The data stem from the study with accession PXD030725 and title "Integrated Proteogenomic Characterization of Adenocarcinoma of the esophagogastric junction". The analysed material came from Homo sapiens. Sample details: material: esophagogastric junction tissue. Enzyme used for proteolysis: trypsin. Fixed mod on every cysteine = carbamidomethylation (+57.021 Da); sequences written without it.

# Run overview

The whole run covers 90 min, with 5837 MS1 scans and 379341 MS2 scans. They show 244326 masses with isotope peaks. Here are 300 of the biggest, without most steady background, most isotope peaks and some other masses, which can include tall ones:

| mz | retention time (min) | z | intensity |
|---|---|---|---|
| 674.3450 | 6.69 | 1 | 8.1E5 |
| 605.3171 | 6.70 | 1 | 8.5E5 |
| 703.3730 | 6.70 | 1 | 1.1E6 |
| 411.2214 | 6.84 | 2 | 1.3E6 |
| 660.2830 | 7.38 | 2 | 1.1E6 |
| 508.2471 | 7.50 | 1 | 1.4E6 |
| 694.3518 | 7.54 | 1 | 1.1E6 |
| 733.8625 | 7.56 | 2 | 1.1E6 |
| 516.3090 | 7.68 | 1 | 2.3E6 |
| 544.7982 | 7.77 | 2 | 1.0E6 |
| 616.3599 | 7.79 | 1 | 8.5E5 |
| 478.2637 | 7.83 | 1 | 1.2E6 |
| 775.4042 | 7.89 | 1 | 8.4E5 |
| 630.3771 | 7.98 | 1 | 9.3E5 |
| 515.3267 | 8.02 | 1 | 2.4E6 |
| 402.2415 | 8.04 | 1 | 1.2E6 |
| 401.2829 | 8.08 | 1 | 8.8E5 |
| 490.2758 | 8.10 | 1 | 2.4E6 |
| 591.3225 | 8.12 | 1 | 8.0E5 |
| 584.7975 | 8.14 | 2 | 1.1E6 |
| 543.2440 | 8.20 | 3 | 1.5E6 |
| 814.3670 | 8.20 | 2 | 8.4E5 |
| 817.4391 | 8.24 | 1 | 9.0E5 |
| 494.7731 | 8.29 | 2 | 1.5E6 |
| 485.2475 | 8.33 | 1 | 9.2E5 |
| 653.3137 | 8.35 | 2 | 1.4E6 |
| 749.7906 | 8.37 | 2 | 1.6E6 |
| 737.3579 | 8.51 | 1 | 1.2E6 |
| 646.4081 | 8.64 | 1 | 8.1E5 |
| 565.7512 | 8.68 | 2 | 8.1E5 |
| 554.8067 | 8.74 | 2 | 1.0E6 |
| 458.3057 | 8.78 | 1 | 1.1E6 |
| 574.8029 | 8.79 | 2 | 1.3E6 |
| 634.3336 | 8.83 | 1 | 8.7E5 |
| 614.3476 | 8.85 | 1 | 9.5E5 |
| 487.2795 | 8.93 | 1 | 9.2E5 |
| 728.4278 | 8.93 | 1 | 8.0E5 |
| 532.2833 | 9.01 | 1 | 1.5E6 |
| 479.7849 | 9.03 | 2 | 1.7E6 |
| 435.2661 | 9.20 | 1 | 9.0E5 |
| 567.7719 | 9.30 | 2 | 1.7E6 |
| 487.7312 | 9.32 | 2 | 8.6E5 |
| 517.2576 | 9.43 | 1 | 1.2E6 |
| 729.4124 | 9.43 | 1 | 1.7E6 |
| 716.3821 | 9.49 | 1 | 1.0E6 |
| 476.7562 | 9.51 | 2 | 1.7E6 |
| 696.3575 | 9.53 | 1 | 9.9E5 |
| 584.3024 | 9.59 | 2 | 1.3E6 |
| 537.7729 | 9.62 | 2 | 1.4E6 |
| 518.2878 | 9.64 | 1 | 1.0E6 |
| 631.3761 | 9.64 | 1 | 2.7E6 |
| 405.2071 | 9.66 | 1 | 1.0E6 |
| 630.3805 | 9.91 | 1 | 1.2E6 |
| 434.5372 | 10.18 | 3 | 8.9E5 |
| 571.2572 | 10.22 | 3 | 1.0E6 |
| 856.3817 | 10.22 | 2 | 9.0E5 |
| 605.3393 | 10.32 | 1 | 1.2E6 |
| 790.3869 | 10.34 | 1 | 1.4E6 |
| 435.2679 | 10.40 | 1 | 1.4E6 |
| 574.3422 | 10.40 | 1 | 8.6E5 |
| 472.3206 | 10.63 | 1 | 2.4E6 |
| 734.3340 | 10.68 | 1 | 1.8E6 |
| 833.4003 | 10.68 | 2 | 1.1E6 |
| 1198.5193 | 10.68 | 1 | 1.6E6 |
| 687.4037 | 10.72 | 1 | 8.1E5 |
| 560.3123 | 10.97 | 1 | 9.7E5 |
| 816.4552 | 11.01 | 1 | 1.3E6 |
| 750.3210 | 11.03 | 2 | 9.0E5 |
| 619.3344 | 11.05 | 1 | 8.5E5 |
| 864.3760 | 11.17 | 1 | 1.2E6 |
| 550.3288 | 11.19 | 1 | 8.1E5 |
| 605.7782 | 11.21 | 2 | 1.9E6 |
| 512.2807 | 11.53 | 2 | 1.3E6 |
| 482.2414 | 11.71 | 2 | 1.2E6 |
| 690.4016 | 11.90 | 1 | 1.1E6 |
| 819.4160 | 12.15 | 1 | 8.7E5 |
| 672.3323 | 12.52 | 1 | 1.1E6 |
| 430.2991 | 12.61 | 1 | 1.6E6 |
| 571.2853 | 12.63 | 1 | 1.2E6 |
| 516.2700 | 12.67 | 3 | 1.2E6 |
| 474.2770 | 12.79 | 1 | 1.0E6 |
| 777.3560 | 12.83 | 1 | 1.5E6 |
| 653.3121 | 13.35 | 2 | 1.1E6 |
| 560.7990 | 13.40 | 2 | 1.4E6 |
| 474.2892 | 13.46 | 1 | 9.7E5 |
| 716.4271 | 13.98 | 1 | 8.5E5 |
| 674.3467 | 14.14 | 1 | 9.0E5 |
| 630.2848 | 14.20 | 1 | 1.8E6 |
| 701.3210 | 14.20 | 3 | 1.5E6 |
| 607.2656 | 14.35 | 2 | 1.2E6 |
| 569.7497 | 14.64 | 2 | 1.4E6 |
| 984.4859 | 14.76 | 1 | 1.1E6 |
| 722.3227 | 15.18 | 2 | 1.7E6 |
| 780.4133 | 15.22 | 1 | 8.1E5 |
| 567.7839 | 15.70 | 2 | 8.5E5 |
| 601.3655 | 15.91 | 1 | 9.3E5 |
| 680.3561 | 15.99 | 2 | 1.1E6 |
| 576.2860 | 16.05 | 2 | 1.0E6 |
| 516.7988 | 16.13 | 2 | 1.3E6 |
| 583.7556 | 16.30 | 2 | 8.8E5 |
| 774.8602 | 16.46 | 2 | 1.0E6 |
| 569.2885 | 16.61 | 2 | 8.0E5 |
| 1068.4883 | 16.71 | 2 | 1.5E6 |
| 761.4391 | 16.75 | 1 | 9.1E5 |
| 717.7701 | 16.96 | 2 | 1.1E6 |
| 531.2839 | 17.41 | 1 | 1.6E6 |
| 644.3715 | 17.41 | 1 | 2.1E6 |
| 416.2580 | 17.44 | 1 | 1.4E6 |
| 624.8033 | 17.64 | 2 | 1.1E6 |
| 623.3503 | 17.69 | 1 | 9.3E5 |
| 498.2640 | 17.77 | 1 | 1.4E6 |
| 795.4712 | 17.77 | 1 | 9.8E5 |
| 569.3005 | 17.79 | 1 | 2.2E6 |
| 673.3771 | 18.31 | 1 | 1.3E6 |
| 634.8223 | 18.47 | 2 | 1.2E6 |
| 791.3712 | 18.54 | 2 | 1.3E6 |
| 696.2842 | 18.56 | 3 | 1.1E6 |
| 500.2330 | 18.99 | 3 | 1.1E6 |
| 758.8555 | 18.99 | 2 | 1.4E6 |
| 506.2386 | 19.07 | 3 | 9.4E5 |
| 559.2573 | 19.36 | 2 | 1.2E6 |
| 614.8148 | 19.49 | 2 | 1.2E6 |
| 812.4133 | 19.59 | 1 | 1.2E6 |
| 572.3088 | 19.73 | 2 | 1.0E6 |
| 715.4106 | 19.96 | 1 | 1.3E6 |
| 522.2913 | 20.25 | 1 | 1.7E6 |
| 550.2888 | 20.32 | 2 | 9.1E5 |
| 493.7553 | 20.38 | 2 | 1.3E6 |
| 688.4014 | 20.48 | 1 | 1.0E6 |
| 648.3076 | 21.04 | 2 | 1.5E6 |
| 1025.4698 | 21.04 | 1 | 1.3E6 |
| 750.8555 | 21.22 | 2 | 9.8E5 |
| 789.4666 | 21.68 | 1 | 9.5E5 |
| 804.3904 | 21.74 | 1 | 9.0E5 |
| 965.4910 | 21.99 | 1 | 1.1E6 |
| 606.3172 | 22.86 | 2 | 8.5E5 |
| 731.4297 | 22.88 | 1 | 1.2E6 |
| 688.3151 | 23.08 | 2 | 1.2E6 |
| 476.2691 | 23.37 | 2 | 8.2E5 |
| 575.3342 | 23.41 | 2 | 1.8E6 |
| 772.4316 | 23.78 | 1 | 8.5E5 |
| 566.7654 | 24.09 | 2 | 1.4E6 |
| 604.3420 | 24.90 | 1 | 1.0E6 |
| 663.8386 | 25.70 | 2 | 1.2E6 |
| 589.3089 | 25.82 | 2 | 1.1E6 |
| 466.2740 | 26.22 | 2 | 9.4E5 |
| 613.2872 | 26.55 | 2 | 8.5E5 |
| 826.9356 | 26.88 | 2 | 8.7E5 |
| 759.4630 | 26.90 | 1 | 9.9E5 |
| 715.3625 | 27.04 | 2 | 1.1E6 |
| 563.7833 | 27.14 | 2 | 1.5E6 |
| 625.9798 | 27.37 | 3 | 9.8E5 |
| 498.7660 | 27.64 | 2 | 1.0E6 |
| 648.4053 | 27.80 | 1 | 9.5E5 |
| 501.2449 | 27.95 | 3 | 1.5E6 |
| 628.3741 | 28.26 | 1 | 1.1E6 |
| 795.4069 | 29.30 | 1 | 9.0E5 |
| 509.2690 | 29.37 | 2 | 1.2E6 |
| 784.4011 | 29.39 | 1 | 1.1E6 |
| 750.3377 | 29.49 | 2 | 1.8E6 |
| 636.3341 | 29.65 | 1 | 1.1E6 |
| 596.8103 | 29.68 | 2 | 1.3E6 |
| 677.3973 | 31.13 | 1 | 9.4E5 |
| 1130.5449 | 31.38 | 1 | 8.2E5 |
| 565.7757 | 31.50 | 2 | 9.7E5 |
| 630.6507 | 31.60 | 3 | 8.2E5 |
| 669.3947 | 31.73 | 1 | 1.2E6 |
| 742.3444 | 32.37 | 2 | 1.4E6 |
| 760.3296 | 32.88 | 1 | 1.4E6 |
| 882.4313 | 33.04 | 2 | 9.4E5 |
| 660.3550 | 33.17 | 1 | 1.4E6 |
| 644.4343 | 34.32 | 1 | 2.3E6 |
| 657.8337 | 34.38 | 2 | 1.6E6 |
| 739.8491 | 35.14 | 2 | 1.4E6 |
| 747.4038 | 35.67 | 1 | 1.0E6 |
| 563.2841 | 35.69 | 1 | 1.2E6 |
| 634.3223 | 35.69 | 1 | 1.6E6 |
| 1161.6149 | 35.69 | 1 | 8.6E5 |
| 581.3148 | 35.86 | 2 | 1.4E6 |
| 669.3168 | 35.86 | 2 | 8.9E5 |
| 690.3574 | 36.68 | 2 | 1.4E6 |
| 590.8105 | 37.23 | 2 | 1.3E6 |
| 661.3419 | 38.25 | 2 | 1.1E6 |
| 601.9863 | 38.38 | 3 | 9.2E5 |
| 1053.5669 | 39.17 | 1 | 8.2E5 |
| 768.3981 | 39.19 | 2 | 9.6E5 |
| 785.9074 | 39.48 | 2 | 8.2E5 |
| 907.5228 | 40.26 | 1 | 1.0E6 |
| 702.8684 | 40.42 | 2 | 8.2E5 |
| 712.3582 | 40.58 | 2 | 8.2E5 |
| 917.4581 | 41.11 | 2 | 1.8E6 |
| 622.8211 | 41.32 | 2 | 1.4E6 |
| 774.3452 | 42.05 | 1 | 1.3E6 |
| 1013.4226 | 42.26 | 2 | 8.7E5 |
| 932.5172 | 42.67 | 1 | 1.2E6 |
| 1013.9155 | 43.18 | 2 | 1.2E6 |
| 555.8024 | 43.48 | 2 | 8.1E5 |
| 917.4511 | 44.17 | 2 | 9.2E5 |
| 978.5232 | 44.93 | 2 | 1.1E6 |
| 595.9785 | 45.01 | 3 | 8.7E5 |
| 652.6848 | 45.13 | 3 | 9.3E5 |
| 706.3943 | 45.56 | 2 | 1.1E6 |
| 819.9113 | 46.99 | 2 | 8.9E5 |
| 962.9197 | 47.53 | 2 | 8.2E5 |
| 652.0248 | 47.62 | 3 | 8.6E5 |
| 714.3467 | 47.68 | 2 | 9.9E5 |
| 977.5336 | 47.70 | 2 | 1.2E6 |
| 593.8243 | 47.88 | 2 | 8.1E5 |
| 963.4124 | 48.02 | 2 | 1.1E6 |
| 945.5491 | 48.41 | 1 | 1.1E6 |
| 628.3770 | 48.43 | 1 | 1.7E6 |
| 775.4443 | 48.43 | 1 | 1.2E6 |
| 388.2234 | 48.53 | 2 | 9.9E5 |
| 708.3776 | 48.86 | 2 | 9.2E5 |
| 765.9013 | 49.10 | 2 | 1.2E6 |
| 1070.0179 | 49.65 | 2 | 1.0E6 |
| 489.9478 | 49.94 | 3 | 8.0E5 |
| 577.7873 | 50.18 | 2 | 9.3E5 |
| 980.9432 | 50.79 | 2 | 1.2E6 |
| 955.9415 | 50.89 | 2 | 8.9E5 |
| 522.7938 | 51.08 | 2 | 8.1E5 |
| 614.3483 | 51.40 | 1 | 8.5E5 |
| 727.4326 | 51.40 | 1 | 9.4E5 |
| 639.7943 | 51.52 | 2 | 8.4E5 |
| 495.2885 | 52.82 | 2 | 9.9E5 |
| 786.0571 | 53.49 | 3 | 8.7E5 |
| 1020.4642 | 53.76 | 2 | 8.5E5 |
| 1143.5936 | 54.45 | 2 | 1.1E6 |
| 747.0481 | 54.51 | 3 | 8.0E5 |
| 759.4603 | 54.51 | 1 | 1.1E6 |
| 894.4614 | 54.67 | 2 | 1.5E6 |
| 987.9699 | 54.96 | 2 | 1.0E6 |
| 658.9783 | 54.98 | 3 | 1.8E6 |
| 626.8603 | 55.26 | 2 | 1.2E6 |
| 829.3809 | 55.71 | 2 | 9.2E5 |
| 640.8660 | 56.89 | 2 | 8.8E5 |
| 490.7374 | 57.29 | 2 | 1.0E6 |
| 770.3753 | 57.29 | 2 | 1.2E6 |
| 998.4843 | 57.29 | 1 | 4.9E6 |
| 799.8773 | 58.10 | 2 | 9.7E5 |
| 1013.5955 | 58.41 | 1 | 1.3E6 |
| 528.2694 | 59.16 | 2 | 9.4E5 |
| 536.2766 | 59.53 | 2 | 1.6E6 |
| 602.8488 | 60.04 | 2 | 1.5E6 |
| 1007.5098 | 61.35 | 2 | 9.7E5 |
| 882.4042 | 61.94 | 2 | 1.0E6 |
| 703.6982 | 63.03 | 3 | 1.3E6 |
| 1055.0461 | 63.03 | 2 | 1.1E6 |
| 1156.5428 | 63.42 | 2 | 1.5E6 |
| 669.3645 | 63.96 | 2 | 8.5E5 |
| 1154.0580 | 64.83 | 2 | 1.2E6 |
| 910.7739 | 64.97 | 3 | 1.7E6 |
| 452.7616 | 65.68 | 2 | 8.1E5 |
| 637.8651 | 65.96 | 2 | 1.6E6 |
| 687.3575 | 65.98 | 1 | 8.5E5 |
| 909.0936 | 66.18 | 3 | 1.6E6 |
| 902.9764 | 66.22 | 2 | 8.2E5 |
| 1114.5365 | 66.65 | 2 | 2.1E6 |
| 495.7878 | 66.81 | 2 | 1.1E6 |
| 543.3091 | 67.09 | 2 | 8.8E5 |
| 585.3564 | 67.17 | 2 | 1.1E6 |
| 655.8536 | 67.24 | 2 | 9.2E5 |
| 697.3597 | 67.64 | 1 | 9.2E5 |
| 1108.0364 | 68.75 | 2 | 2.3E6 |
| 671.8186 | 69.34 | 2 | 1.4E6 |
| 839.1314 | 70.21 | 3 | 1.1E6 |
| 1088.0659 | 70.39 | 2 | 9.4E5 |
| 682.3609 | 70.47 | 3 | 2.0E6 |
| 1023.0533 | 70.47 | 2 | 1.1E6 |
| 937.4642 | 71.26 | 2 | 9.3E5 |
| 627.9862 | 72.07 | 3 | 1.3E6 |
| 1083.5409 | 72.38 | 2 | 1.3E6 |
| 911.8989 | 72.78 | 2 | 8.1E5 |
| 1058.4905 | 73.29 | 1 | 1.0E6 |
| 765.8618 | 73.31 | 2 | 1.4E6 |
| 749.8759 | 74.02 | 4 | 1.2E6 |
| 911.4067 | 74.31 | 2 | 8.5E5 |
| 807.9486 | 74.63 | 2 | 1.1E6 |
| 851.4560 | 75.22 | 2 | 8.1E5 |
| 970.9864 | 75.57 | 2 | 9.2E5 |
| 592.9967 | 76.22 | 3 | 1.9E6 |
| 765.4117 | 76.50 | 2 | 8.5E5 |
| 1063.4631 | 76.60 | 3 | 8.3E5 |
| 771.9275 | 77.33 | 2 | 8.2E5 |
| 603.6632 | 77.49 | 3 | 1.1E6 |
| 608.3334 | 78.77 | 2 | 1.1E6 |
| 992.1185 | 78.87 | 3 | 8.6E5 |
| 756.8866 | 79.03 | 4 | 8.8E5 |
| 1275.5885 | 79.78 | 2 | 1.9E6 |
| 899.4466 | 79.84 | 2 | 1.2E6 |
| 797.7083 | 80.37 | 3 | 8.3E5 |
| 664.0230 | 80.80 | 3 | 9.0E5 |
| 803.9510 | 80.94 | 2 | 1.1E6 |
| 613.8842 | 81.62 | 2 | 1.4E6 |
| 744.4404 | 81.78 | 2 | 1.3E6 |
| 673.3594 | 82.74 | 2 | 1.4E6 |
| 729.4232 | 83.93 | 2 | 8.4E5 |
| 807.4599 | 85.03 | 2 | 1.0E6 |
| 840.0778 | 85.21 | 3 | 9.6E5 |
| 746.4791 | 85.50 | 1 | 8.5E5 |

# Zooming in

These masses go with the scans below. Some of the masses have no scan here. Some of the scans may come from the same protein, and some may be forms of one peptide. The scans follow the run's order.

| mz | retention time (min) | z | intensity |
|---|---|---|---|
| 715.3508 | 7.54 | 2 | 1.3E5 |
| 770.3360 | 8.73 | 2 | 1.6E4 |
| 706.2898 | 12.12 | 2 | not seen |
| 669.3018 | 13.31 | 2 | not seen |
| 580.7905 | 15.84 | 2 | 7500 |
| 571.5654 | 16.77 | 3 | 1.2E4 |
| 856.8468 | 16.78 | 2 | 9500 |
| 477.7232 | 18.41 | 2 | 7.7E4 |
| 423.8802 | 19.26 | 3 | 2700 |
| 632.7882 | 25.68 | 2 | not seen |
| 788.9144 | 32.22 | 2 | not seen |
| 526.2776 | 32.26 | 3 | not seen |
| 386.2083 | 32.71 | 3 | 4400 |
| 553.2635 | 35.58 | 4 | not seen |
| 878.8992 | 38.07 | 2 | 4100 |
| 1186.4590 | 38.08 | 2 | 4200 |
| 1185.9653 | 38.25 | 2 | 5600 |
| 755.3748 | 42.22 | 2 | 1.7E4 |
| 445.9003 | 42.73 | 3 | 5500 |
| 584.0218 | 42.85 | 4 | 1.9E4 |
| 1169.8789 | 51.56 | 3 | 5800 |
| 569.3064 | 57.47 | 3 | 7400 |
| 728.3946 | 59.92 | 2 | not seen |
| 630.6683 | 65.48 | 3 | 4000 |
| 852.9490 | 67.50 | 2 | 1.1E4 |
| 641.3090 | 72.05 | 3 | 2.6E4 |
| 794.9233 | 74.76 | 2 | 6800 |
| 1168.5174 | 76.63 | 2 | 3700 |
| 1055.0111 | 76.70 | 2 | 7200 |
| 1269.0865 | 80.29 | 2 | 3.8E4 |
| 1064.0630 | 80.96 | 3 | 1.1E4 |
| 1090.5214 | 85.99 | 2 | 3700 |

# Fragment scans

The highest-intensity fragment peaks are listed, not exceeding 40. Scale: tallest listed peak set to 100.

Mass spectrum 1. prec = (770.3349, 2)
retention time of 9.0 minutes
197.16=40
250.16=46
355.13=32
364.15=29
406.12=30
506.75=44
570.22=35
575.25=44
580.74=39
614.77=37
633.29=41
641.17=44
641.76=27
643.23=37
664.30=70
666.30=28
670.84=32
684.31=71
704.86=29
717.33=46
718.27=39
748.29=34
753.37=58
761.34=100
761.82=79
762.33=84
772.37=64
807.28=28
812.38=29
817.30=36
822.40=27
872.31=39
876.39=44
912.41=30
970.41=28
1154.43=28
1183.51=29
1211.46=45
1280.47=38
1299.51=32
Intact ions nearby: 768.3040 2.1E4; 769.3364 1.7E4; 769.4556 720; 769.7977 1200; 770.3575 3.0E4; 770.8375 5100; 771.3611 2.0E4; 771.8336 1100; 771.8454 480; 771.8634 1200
Possible peptides: {"KLSGCSQDCEDLK": "90%"}
Source protein: Prolow-density lipoprotein receptor-related protein 1 (LRP1, Q07954)
What each peak is: prec-H2O++ 761.34; prec-NH3++ 13C 762.33; prec-NH3++ 761.82; y5 664.30; y10 1211.46; b8 876.39; b6 633.29; b11 1280.47; y9 1154.43

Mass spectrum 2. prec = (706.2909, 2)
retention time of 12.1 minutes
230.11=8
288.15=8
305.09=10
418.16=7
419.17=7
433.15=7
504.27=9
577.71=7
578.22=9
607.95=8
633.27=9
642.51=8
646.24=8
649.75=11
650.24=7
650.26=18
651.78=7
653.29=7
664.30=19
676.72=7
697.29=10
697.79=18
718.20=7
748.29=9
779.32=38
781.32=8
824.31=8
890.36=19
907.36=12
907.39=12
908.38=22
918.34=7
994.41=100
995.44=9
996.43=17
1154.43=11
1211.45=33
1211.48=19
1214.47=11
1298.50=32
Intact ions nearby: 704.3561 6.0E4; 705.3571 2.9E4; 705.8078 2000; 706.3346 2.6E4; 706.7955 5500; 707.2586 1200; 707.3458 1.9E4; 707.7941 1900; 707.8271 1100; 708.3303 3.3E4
Possible peptides: {"LSGCSQDCEDLK": "99%"}
Source protein: Prolow-density lipoprotein receptor-related protein 1 (LRP1, Q07954)
What each peak is: y8 994.41; y6 779.32; y11 1298.50; y5 664.30; y7-NH3 890.36; prec-NH3++ 697.79; y11++ 13C 650.26; y7 907.39; y11++ 649.75; prec-H2O++ 697.29; y4 504.27; b6 633.27; b7 748.29

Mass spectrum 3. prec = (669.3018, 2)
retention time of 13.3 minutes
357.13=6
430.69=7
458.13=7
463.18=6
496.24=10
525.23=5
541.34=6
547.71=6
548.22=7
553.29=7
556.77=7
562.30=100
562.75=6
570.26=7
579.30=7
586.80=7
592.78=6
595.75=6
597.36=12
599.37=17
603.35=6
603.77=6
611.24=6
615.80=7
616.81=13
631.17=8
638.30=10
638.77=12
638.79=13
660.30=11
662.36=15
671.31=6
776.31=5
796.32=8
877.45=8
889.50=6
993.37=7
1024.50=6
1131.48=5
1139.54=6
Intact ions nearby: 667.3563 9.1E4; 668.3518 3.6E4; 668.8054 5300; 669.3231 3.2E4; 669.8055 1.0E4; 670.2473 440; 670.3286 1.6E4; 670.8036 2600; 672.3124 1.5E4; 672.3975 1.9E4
Possible peptides: {"MCGRAAEAAASSR": "60%"}
Source protein: Isoform 2 of Cordon-bleu protein-like 1 (COBLL1, Q53SF7-2), if the peptide is right
What each peak is: y6 562.30; prec-H2O++ 660.30; b7 776.31

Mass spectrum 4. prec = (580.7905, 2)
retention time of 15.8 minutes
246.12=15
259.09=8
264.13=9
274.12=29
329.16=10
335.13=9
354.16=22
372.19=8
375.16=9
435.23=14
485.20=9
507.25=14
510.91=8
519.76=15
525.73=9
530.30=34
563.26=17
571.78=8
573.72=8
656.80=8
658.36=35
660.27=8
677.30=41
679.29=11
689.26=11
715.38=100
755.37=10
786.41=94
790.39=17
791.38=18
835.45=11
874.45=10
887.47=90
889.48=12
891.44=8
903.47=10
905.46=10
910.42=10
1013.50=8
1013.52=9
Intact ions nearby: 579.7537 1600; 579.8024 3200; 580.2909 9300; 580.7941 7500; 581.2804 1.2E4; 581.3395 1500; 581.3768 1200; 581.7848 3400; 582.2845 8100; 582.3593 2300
Possible peptides: {"SWTAGQGQAVR": "99%"}
Source protein: Tapasin-related protein (TAPBPL, Q9BX59)
What each peak is: y7 715.38; y8 786.41; y9 887.47; y6 658.36; y5 530.30; b2 274.12; a2 246.12; y9-H2O++ 435.23; b3 375.16; prec-H2O++ 571.78

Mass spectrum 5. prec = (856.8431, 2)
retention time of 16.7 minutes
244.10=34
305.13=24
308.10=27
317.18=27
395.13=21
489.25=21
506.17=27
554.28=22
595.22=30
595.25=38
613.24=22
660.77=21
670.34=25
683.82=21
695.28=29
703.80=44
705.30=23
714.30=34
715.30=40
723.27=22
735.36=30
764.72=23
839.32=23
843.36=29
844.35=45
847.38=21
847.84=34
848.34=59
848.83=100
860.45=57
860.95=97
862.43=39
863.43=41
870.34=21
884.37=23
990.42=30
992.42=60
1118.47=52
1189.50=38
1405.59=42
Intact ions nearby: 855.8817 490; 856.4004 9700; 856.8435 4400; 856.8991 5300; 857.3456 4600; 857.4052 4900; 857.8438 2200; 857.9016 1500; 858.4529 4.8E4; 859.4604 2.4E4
Possible peptides: {"FCSEAQFECQNHR": "99%"}
Source protein: Prolow-density lipoprotein receptor-related protein 1 (LRP1, Q07954)
What each peak is: prec-NH3++ 13C 848.83; prec-NH3++ 848.34; y8 1118.47; y11 1405.59; y9++ 595.25; y9 1189.50; y5 714.30; prec-H2O++ 847.84; b5 595.22; y7 990.42; y6 843.36; b4-H2O 506.17; b6 723.27; y4 554.28; b7 870.34

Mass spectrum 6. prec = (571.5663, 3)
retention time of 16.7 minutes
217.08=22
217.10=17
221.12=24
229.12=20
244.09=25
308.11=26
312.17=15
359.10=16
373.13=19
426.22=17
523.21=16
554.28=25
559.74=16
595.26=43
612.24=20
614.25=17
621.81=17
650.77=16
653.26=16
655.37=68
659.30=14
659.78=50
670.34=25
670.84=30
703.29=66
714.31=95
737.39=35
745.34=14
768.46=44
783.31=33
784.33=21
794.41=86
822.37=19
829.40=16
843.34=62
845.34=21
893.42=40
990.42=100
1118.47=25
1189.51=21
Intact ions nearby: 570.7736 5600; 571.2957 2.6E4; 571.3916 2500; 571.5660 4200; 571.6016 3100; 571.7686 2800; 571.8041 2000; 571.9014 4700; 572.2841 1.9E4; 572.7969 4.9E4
The same neutral mass as scan 5, at another charge and at about the same time. The peaks in common include scan 5's y4, y5, y6, y7, y8, y9 and y9++.
Possible peptides: {"FCSEAQFECQNHR": "99%"}
Source protein: Prolow-density lipoprotein receptor-related protein 1 (LRP1, Q07954)
What each peak is: y7 990.42; y5 714.31; y11++ 703.29; y6 843.34; y10++ 659.78; y9++ 595.26; y12++ 783.31; b2 308.11; y4 554.28; y8 1118.47; int. SE 217.08; y9 1189.51; y3 426.22; y10-H2O++ 650.77; y8++ 559.74; y2 312.17

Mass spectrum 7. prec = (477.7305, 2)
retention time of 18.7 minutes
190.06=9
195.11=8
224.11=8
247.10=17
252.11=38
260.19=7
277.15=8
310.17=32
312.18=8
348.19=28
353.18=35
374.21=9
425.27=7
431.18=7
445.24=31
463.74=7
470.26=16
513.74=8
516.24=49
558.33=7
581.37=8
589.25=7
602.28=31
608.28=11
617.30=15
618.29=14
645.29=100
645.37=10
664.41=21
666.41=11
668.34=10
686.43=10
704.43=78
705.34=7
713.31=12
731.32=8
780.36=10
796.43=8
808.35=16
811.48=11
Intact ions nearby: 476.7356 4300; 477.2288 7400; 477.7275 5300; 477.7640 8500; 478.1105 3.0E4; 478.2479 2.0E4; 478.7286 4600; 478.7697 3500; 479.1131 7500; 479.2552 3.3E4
Possible peptides: {"QIE(-h2o)YEYK": "60%"}
Source protein: Lamin-B1 (LMNB1, P20700), if the peptide is right
What each peak is: b5 645.29; b4 516.24; b3 353.18; y2 310.17; y4 602.28; b6 808.35; y5 713.31; a6 780.36

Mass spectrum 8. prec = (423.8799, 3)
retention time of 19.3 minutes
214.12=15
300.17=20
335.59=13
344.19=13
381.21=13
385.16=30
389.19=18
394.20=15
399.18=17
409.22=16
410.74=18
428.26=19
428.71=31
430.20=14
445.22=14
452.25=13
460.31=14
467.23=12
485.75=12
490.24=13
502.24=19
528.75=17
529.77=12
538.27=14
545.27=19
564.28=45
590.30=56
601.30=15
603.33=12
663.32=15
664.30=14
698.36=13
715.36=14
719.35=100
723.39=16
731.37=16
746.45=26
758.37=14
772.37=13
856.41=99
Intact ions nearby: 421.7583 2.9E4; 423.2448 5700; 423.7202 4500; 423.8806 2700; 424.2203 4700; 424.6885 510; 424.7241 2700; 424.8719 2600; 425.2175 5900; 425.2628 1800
Possible peptides: {"AAASLHELCAAR": "90%"}
Source protein: Ectonucleoside triphosphate diphosphohydrolase 6 (ENTPD6, O75354)
What each peak is: y6 719.35; y7 856.41; y5 590.30; y10++ 564.28; y7++ 428.71; y3-NH3 300.17; y9++ 528.75; b3 214.12

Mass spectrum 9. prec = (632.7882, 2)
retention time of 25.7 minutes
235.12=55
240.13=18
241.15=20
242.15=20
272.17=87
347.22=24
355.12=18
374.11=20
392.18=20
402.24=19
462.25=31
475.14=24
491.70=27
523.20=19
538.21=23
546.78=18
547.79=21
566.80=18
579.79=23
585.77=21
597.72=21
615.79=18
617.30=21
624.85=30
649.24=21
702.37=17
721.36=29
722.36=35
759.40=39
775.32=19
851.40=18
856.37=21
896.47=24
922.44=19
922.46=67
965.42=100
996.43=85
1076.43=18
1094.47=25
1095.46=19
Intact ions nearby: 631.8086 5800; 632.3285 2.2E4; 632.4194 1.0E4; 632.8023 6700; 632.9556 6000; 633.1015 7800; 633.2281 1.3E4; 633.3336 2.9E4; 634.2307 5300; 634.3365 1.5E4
Possible peptides: {"GLEDECVTDVK": "75%"}
Source protein: Exocyst complex component 3-like protein 2 (EXOC3L2, Q2M3D2), if the peptide is right
What each peak is: y8 965.42; y4 462.25; y6 721.36; y9 1094.47

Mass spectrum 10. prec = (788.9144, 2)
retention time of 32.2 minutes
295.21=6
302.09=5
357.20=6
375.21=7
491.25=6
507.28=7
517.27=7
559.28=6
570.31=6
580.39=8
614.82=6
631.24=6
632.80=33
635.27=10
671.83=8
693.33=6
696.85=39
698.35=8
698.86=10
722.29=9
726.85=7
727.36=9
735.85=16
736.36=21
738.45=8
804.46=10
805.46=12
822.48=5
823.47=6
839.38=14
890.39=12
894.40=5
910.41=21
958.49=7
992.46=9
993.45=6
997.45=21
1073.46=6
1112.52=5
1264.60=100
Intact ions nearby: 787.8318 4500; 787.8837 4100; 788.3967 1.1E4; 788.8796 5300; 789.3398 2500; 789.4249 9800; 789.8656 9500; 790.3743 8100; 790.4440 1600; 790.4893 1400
Possible peptides: {"ALKPGLSAYADDVEK": "90%"}
Source protein: Ectonucleoside triphosphate diphosphohydrolase 6 (ENTPD6, O75354)
What each peak is: y12 1264.60; y13++ 696.85; y12++ 632.80; y9 997.45; y8 910.41; y7 839.38; b8 738.45; b3-H2O 295.21

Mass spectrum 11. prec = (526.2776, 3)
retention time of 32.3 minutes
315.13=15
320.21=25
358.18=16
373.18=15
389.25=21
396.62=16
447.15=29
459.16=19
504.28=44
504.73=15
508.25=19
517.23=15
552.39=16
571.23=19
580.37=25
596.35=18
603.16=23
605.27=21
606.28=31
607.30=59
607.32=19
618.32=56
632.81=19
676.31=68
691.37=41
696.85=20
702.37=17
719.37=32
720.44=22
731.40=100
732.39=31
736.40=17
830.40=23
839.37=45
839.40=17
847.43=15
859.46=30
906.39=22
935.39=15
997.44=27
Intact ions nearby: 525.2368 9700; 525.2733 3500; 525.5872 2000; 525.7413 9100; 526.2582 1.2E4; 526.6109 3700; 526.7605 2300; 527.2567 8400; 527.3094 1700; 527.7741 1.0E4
Same neutral mass as scan 10, in a different charge state and at about the same time. The peaks in common include scan 10's y7, y9, y12++ and y13++.
Possible peptides: {"ALKPGLSAYADDVEK": "90%"}
Source protein: Ectonucleoside triphosphate diphosphohydrolase 6 (ENTPD6, O75354)
What each peak is: y6 676.31; y7 839.37; y9 997.44; b6 580.37; b8-H2O 720.44; y5 605.27; y13++ 696.85; y12++ 632.81; a6 552.39

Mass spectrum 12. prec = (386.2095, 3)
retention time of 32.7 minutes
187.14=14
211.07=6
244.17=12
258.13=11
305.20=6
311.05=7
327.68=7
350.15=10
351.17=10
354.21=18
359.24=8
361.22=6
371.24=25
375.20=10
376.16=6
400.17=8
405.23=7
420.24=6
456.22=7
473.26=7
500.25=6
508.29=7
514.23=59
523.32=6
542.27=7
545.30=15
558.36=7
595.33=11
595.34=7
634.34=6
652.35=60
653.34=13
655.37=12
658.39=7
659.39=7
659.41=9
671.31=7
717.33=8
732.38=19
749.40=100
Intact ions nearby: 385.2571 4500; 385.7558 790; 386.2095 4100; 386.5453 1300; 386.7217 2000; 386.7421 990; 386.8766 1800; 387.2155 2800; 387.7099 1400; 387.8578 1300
Possible peptides: {"IFFPGSHPVR": "90%"}
Source protein: Histone-lysine N-methyltransferase SMYD3 (SMYD3, Q9H7B4)
What each peak is: y7 749.40; y6 652.35; y3 371.24; y7-NH3 732.38; y3-NH3 354.21; y5 595.33; y7++ 375.20; y4 508.29; y6-H2O 634.34

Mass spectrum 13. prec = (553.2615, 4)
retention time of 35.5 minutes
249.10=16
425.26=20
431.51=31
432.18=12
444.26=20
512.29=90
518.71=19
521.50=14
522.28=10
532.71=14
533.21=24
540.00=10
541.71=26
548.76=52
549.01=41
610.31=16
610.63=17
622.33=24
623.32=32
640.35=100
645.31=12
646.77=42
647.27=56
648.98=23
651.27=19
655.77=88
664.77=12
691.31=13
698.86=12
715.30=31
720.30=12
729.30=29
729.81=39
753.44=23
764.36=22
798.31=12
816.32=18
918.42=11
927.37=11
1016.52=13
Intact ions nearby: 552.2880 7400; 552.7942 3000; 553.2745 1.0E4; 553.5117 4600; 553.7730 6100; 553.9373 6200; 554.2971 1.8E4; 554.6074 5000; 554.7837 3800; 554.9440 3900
Possible peptides: {"EHDYRDEHLDFIQSHLR": "99%"}
Source protein: Cytoplasmic dynein 1 light intermediate chain 2 (DYNC1LI2, O43237)
What each peak is: y5 640.35; y4 512.29; b10++ 655.77; b10-NH3++ 647.27; prec-H2O++++ 548.76; b10-H2O++ 646.77; prec-NH3++++ 549.01; b11++ 13C 729.81; y5-NH3 623.32; b11++ 729.30; b8++ 541.71; y5-H2O 622.33; b8-NH3++ 533.21; y6 753.44; y3 425.26; b6 816.32; y14+++ 610.31; b2-H2O 249.10; b8-H2O++ 532.71; b6-H2O 798.31; b11-H2O++ 720.30; b7-H2O 927.37

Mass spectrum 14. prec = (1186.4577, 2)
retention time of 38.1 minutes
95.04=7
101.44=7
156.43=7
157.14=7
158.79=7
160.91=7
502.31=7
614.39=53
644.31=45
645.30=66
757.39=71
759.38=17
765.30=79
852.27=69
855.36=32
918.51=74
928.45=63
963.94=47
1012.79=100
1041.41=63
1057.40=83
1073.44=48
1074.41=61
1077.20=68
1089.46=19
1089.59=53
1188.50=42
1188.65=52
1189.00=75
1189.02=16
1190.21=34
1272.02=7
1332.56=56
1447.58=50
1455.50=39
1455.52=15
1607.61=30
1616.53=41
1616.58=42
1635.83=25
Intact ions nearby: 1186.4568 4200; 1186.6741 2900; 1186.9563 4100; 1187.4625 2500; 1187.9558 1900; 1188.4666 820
Possible peptides: unidentified

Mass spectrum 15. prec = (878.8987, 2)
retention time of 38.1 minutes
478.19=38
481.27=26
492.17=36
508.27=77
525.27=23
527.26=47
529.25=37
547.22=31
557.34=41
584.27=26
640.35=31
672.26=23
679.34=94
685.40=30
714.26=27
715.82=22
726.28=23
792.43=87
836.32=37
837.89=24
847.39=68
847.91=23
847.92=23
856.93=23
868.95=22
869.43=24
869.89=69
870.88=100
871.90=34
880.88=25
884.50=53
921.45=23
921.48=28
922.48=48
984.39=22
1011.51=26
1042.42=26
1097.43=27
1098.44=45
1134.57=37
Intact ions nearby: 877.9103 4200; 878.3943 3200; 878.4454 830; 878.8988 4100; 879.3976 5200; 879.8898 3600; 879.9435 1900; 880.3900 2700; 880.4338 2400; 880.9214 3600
Possible peptides: {"M(ox)TN(deam)GAMNVEIGNPTYK": "75%", "MTN(deam)GAM(ox)NVEIGNPTYK": "10%"}
Source protein: Prolow-density lipoprotein receptor-related protein 1 (LRP1, Q07954)
What each peak is for the first candidate: y6 679.34; y7 792.43; y4 508.27; prec-H2O++ 869.89; b8 836.32; y10 1134.57; b5 492.17; y8 921.48

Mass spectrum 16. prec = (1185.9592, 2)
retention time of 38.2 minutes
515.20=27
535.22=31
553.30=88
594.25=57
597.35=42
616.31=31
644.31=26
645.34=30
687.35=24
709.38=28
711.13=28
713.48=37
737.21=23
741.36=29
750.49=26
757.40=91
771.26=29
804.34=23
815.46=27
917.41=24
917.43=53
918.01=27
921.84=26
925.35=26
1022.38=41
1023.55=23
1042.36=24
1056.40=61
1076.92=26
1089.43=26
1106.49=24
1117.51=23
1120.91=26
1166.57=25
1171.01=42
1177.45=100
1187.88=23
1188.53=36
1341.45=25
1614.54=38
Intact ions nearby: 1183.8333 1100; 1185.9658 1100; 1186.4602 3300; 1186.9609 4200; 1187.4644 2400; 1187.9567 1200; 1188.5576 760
Possible peptides: {"CVAEALLCNGQDDCGDSSDER": "60%"}
Source protein: Prolow-density lipoprotein receptor-related protein 1 (LRP1, Q07954), if the peptide is right
What each peak is: prec-NH3++ 1177.45; b7 757.40; y19++ 1056.40; y14 1614.54; a6 616.31; b6 644.31; b8 917.41

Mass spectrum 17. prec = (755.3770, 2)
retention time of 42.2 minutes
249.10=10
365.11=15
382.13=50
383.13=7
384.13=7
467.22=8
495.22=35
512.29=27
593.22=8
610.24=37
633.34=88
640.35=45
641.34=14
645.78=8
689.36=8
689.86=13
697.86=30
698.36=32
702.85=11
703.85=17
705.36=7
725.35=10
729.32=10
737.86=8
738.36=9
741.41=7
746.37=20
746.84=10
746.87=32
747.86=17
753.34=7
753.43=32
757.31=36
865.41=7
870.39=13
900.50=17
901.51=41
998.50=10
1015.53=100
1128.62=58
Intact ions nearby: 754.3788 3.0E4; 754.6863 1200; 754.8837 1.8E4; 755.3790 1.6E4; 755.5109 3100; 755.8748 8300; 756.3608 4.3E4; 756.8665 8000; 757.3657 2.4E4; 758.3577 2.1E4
Against scan 13, the neutral mass is about 700.28 Da lighter. Shared peaks include scan 13's y4, y5 and y6.
Possible peptides: {"DEHLDFIQSHLR": "99%"}
Source protein: Cytoplasmic dynein 1 light intermediate chain 2 (DYNC1LI2, O43237)
What each peak is: y8 1015.53; y10++ 633.34; y9 1128.62; b3 382.13; y5 640.35; b5 610.24; b6 757.31; b4 495.22; y6 753.43; y11++ 13C 698.36; prec-H2O++ 13C 746.87; y11++ 697.86; y4 512.29; prec-H2O++ 746.37; y7 900.50; b7 870.39; a6 729.32; y8-NH3 998.50; a4 467.22

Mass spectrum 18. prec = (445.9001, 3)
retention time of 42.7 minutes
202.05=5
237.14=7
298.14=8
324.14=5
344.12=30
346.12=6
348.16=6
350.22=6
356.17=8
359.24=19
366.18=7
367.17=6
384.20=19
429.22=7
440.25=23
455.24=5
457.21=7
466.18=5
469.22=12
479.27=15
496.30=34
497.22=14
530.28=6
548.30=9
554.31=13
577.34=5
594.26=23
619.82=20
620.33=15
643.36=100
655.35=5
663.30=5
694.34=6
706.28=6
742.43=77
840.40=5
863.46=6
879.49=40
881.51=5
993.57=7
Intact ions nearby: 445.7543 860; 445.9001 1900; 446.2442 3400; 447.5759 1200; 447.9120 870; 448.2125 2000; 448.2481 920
Possible peptides: {"PMDLHVFHALR": "99%"}
Source protein: Prolow-density lipoprotein receptor-related protein 1 (LRP1, Q07954)
What each peak is: y5 643.36; y6 742.43; y7 879.49; y4 496.30; b3 344.12; b5 594.26; y7++ 440.25; y10++ 619.82; y3 359.24; y4-NH3 479.27; int. MDLH 497.22; y9++ 554.31; int. FHA 356.17; int. DLH 366.18; b4 457.21; a4 429.22; int. LHV 350.22; int. VFHA 455.24; b7 840.40

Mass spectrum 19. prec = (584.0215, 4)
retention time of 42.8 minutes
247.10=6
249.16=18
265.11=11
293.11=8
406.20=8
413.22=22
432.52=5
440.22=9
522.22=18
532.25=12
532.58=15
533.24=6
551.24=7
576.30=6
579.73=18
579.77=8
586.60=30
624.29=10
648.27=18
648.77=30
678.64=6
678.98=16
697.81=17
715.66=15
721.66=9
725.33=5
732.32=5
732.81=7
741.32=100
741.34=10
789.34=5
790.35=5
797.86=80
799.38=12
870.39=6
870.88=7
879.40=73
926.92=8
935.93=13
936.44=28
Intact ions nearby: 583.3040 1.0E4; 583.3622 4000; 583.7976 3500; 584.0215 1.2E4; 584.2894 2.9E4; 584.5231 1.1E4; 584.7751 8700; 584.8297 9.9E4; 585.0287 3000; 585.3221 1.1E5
Possible peptides: {"GLEYLYLSVHDEDRDDHTR": "99%"}
Source protein: Cytoplasmic dynein 1 light intermediate chain 2 (DYNC1LI2, O43237)
What each peak is: y12++ 741.32; y13++ 797.86; y14++ 879.40; y14+++ 586.60; y15++ 13C 936.44; y3 413.22; y10++ 648.27; y9++ 579.73; y8++ 522.22; y11++ 697.81; y15++ 935.93; y13+++ 532.25; y6 799.38; y15+++ 624.29; y17+++ 721.66; int. LEY 406.20; y15-H2O++ 926.92; prec-NH3++++ 579.77; int. EY 293.11; y12-NH3++ 732.81; y14-NH3++ 870.88; y16+++ 678.64; b5 576.30; y14-H2O++ 870.39; y10+++ 432.52; y12-H2O++ 732.32; y13-NH3++ 789.34

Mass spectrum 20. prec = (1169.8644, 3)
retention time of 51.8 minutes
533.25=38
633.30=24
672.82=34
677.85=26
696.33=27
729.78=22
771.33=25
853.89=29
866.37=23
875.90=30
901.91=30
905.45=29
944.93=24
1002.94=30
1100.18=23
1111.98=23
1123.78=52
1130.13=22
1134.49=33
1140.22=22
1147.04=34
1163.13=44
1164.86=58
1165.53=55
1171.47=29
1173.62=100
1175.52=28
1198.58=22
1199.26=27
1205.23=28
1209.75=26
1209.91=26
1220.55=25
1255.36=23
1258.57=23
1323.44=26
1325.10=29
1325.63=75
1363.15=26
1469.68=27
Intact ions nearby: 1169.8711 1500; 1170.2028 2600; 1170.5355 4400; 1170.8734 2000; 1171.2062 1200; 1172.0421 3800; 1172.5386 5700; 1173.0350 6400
Possible peptides: {"VDVEESEASSSVSISHSASATGNVCIEEIDVDGK": "60%"}
Source protein: Lamin-B1 (LMNB1, P20700), if the peptide is right
What each peak is: y5 533.25; y16++ 853.89; y26++ 1325.10; b19++ 944.93

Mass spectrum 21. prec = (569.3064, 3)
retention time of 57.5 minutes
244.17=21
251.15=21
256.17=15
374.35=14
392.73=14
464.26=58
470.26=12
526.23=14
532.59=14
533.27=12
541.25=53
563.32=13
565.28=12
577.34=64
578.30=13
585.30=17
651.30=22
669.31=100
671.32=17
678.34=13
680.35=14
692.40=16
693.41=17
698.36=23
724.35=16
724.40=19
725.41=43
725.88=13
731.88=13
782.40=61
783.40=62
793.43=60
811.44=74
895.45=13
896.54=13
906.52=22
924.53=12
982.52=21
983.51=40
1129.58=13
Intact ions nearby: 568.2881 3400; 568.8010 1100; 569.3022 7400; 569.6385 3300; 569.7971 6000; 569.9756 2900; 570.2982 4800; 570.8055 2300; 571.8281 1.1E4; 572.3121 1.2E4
Possible peptides: {"LHNVLFSILQCHPK": "99%"}
Source protein: Unhealthy ribosome biogenesis protein 2 homolog (URB2, Q14146)
What each peak is: y5 669.31; b7 811.44; b5 577.34; y6 13C 783.40; y6 782.40; b7-H2O 793.43; b4 464.26; y4 541.25; b8-H2O 906.52; b2 251.15; y2 244.17; y8 982.52; b6 724.40; y9 1129.58; b12++ 731.88; a8 896.54; b8 924.53; y9++ 565.28

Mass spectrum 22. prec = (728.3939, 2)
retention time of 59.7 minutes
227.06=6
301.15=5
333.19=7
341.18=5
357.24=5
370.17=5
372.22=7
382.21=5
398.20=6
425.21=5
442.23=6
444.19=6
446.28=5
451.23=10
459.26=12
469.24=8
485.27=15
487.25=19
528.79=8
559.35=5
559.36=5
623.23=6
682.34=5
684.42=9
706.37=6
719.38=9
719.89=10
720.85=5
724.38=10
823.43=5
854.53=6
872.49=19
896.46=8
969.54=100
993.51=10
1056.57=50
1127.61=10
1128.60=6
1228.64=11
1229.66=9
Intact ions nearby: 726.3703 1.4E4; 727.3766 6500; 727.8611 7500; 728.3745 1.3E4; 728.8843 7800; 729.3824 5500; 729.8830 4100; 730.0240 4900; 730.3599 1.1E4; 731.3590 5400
Possible peptides: {"AGVTASPPTDLIWK": "99%"}
Source protein: Lamin-B1 (LMNB1, P20700)
What each peak is: y8 969.54; y9 1056.57; y7 872.49; b6 487.25; y8++ 485.27; a6 459.26; y11 1228.64; prec-NH3++ 719.89; y10 1127.61; prec-H2O++ 719.38; y9++ 528.79; b6-H2O 469.24; y2 333.19; y3 446.28; y4 559.36; b5-H2O 382.21

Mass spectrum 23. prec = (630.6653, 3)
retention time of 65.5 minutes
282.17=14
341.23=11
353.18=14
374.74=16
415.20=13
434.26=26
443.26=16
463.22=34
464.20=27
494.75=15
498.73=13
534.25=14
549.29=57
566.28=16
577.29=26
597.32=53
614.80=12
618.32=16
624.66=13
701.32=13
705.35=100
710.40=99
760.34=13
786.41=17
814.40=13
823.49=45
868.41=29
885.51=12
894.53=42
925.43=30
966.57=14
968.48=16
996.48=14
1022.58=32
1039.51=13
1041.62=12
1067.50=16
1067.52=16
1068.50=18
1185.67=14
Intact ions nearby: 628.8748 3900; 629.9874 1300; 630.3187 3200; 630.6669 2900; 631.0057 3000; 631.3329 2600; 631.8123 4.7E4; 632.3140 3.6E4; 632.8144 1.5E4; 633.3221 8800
Possible peptides: {"RFCLQYGAALIYTSVK": "99%"}
Source protein: Cytoplasmic dynein 1 light intermediate chain 2 (DYNC1LI2, O43237)
What each peak is: b5 705.35; y6 710.40; a4 549.29; y5 597.32; y7 823.49; y8 894.53; b7++ 463.22; y10 1022.58; b7 925.43; b6 868.41; b3 464.20; y4 434.26; b4 577.29; b9 1067.52; b9++ 534.25; b5++ 353.18; y11 1185.67; b8 996.48; b8++ 498.73; a9 1039.51; b14-NH3++ 814.40; prec-H2O+++ 624.66

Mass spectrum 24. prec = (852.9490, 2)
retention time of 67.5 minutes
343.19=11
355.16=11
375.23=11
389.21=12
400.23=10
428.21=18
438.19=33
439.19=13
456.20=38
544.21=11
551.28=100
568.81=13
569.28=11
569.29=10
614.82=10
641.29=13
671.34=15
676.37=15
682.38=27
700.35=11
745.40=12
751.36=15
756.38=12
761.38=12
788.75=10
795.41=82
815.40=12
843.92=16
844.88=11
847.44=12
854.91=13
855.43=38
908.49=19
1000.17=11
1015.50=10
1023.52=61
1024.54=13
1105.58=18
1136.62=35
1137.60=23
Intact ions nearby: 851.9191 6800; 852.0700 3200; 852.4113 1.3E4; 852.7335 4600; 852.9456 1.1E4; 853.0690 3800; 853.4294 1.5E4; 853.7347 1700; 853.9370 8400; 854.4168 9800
Possible peptides: {"GN(-nh3)SLTLIDLPGHESLR": "35%"}
Source protein: Signal recognition particle receptor subunit beta (SRPRB, Q9Y5M8), if the peptide is right
What each peak is: b6-H2O 551.28; y7 795.41; y9 1023.52; b5 456.20; y10 1136.62; b5-H2O 438.19; b7 682.38; y8 908.49; y10++ 568.81; b14-H2O++ 700.35; y3 375.23; b4 355.16; b6 569.29

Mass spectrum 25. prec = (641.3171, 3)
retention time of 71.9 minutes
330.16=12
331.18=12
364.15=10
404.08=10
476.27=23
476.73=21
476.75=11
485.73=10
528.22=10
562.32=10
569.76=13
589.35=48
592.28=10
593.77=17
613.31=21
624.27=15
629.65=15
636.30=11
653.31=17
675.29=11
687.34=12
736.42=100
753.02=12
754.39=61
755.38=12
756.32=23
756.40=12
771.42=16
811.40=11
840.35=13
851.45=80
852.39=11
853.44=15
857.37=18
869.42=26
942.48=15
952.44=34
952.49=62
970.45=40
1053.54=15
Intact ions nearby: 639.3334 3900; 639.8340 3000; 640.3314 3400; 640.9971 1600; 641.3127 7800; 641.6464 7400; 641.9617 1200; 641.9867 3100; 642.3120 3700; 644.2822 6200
Possible peptides: {"GRGLEYLYLSVHDEDR": "60%"}
Source protein: Cytoplasmic dynein 1 light intermediate chain 2 (DYNC1LI2, O43237), if the peptide is right
What each peak is: b8 952.49; y8 970.45; y8-H2O 952.44; y8-H2O++ 476.73; y7 857.37; b7-H2O 771.42; y7-NH3 840.35; b6-NH3++ 330.16; b8++ 476.75; y8++ 485.73
Probable co-eluting peptide: LNEHFLNTTDFLDTIK/3 at m/z 640.99, with y6 736.42; b6 754.39; y7 851.45; y9 1053.54

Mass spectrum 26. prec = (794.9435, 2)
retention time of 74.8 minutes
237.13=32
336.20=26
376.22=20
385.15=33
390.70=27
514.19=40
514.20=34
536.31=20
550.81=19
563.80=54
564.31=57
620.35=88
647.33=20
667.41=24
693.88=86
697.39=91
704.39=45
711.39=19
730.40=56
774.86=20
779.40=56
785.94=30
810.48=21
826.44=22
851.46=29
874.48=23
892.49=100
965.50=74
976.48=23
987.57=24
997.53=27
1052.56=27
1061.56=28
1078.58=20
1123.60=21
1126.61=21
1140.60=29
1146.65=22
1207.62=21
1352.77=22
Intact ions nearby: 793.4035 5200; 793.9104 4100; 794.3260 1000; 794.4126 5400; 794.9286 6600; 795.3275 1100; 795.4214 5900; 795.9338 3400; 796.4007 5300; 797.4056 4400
Possible peptides: {"HVVLSQDIPHIFAL": "99%"}
Source protein: Prolow-density lipoprotein receptor-related protein 1 (LRP1, Q07954)
What each peak is: b8 892.49; y6 697.39; b11++ 620.35; b12++ 693.88; b7 779.40; b10++ 563.80; b2 237.13; prec-H2O++ 785.94; y10 1140.60; b3 336.20; b8-H2O 874.48; y12 1352.77; b10 1126.61; y7 810.48; b5 536.31

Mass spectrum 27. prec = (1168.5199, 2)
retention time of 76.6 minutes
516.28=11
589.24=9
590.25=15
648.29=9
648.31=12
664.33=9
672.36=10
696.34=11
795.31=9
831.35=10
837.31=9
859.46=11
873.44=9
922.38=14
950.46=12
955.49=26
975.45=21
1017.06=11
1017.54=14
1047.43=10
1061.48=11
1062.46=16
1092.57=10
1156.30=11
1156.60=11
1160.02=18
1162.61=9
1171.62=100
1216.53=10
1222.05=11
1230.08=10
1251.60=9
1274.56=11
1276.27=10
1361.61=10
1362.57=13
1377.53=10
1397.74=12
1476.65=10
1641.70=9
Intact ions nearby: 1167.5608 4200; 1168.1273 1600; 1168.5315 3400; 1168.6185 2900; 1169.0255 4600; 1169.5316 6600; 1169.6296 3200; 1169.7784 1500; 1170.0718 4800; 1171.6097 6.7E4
Possible peptides: {"ERSQAGGMGTLWSQESTPEER": "15%", "CEWLCLLSPSGPVCTCPN(deam)GK": "10%"}
What each peak is for the first candidate: y8 975.45; prec-NH3++ 1160.02; y9 1062.46; b13 1361.61

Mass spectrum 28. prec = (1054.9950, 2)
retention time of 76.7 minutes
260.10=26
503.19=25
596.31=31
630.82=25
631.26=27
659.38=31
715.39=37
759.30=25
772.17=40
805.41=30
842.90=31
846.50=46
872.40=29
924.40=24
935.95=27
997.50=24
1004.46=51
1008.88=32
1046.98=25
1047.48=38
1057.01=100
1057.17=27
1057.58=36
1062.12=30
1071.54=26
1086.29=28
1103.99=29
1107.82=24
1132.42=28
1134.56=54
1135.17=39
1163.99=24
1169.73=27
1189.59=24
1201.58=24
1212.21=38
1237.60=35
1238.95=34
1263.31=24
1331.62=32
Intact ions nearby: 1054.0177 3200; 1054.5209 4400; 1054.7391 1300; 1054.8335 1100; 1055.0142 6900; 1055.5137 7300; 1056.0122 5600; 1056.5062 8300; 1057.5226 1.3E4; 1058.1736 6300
Possible peptides: not identified

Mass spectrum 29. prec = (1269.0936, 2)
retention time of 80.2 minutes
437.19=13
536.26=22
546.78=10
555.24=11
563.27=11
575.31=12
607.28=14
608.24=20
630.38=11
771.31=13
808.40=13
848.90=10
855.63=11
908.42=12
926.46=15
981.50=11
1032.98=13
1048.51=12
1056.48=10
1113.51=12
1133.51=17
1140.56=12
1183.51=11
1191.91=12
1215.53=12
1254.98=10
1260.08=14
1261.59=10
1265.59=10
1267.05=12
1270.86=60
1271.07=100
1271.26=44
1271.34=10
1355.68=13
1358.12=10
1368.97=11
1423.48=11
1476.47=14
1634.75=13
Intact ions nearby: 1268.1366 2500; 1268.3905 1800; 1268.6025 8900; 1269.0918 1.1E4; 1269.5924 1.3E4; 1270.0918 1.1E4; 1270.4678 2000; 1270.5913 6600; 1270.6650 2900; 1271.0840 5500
Possible peptides: {"TGLSNPDGLAVDWVGGNLYWCDK": "90%"}
Source protein: Prolow-density lipoprotein receptor-related protein 1 (LRP1, Q07954)
What each peak is: y4 608.24; y20++ 1133.51; b10 926.46; prec-H2O++ 1260.08; y18++ 1032.98; y5 771.31; b12 1140.56

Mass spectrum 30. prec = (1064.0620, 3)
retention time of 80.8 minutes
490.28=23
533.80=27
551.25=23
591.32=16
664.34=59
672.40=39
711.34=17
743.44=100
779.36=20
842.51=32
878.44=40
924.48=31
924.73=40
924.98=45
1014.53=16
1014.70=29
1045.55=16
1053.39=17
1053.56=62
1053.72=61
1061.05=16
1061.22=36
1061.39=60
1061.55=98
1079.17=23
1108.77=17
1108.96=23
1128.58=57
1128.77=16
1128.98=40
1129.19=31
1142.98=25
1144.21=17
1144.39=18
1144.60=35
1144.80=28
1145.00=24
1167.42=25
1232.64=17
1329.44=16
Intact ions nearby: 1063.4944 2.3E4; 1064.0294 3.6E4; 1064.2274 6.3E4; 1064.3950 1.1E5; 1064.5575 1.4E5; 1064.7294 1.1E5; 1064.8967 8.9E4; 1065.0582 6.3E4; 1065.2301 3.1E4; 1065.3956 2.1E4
Possible peptides: {"(pyro)-QCDGTDNCGDGTDEEDCEPPTAHTTHCK": "35%"}
Source protein: Prolow-density lipoprotein receptor-related protein 1 (LRP1, Q07954), if the peptide is right
What each peak is: none

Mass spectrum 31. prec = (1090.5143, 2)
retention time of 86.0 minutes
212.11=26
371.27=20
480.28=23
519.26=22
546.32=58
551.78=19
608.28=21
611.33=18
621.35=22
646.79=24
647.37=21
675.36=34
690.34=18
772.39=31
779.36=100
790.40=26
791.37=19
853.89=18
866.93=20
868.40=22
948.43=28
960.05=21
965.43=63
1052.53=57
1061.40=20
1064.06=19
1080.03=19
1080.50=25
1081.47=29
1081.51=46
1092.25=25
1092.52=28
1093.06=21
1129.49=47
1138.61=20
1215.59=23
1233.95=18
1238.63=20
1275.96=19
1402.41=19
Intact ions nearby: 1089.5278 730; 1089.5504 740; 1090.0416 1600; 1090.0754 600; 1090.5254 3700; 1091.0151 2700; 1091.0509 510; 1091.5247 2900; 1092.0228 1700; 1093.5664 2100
Possible peptides: unassigned

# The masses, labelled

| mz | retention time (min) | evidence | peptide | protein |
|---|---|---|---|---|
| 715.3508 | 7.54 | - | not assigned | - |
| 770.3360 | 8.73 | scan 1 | KLSGCSQDCEDLK | LRP1 |
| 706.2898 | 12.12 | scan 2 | LSGCSQDCEDLK | LRP1 |
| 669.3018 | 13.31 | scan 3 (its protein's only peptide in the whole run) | MCGRAAEAAASSR (uncertain) | COBLL1, if the peptide is right (rests on one peptide) |
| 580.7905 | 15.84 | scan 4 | SWTAGQGQAVR | TAPBPL |
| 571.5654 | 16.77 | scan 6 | FCSEAQFECQNHR | LRP1 |
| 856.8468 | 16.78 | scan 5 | FCSEAQFECQNHR | LRP1 |
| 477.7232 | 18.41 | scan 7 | QIE(-h2o)YEYK (uncertain) | LMNB1, if the peptide is right |
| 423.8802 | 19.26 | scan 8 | AAASLHELCAAR | ENTPD6 |
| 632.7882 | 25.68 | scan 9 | GLEDECVTDVK (uncertain) | EXOC3L2, if the peptide is right |
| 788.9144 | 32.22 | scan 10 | ALKPGLSAYADDVEK | ENTPD6 |
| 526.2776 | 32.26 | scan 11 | ALKPGLSAYADDVEK | ENTPD6 |
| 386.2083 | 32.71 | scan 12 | IFFPGSHPVR | SMYD3 |
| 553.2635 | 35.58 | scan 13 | EHDYRDEHLDFIQSHLR | DYNC1LI2 |
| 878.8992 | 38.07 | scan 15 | M(ox)TN(deam)GAMNVEIGNPTYK (site uncertain) | LRP1 |
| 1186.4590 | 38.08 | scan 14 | not assigned | - |
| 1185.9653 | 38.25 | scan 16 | CVAEALLCNGQDDCGDSSDER (uncertain) | LRP1, if the peptide is right |
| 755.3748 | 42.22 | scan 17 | DEHLDFIQSHLR | DYNC1LI2 |
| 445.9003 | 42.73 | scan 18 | PMDLHVFHALR | LRP1 |
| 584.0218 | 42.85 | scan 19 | GLEYLYLSVHDEDRDDHTR | DYNC1LI2 |
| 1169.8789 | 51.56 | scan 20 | VDVEESEASSSVSISHSASATGNVCIEEIDVDGK (uncertain) | LMNB1, if the peptide is right |
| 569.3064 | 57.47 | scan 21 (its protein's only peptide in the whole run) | LHNVLFSILQCHPK | URB2 (rests on one peptide) |
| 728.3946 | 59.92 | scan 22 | AGVTASPPTDLIWK | LMNB1 |
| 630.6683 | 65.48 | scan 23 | RFCLQYGAALIYTSVK | DYNC1LI2 |
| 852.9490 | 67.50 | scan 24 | GN(-nh3)SLTLIDLPGHESLR (only a guess) | SRPRB, if the peptide is right |
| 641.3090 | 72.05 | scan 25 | GRGLEYLYLSVHDEDR (uncertain) | DYNC1LI2, if the peptide is right |
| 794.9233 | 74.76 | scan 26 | HVVLSQDIPHIFAL | LRP1 |
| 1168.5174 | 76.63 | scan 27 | ERSQAGGMGTLWSQESTPEER (only a guess) | - |
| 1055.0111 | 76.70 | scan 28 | not assigned | - |
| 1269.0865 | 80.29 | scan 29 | TGLSNPDGLAVDWVGGNLYWCDK | LRP1 |
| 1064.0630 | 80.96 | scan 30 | (pyro)-QCDGTDNCGDGTDEEDCEPPTAHTTHCK (only a guess) | LRP1, if the peptide is right |
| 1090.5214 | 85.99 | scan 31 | not assigned | - |

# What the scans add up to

- Scans 1, 2, 5, 6, 15, 18, 26 and 29: 7 peptides of Prolow-density lipoprotein receptor-related protein 1 (LRP1, Q07954). These scans cover residues 2733-2745, 2948-2960, 3099-3121, 3224-3237, 3275-3285 and 4459-4474 of its 4544 residues. Scans 16 and 30 may belong here too.
- Scans 8, 10 and 11: 2 peptides of Ectonucleoside triphosphate diphosphohydrolase 6 (ENTPD6, O75354). These scans cover residues 137-151 and 348-359 of its 484 residues.
- Scans 13, 17, 19 and 23: 4 peptides of Cytoplasmic dynein 1 light intermediate chain 2 (DYNC1LI2, O43237). These scans cover residues 85-103 and 243-275 of its 492 residues. Scan 25 may belong here too.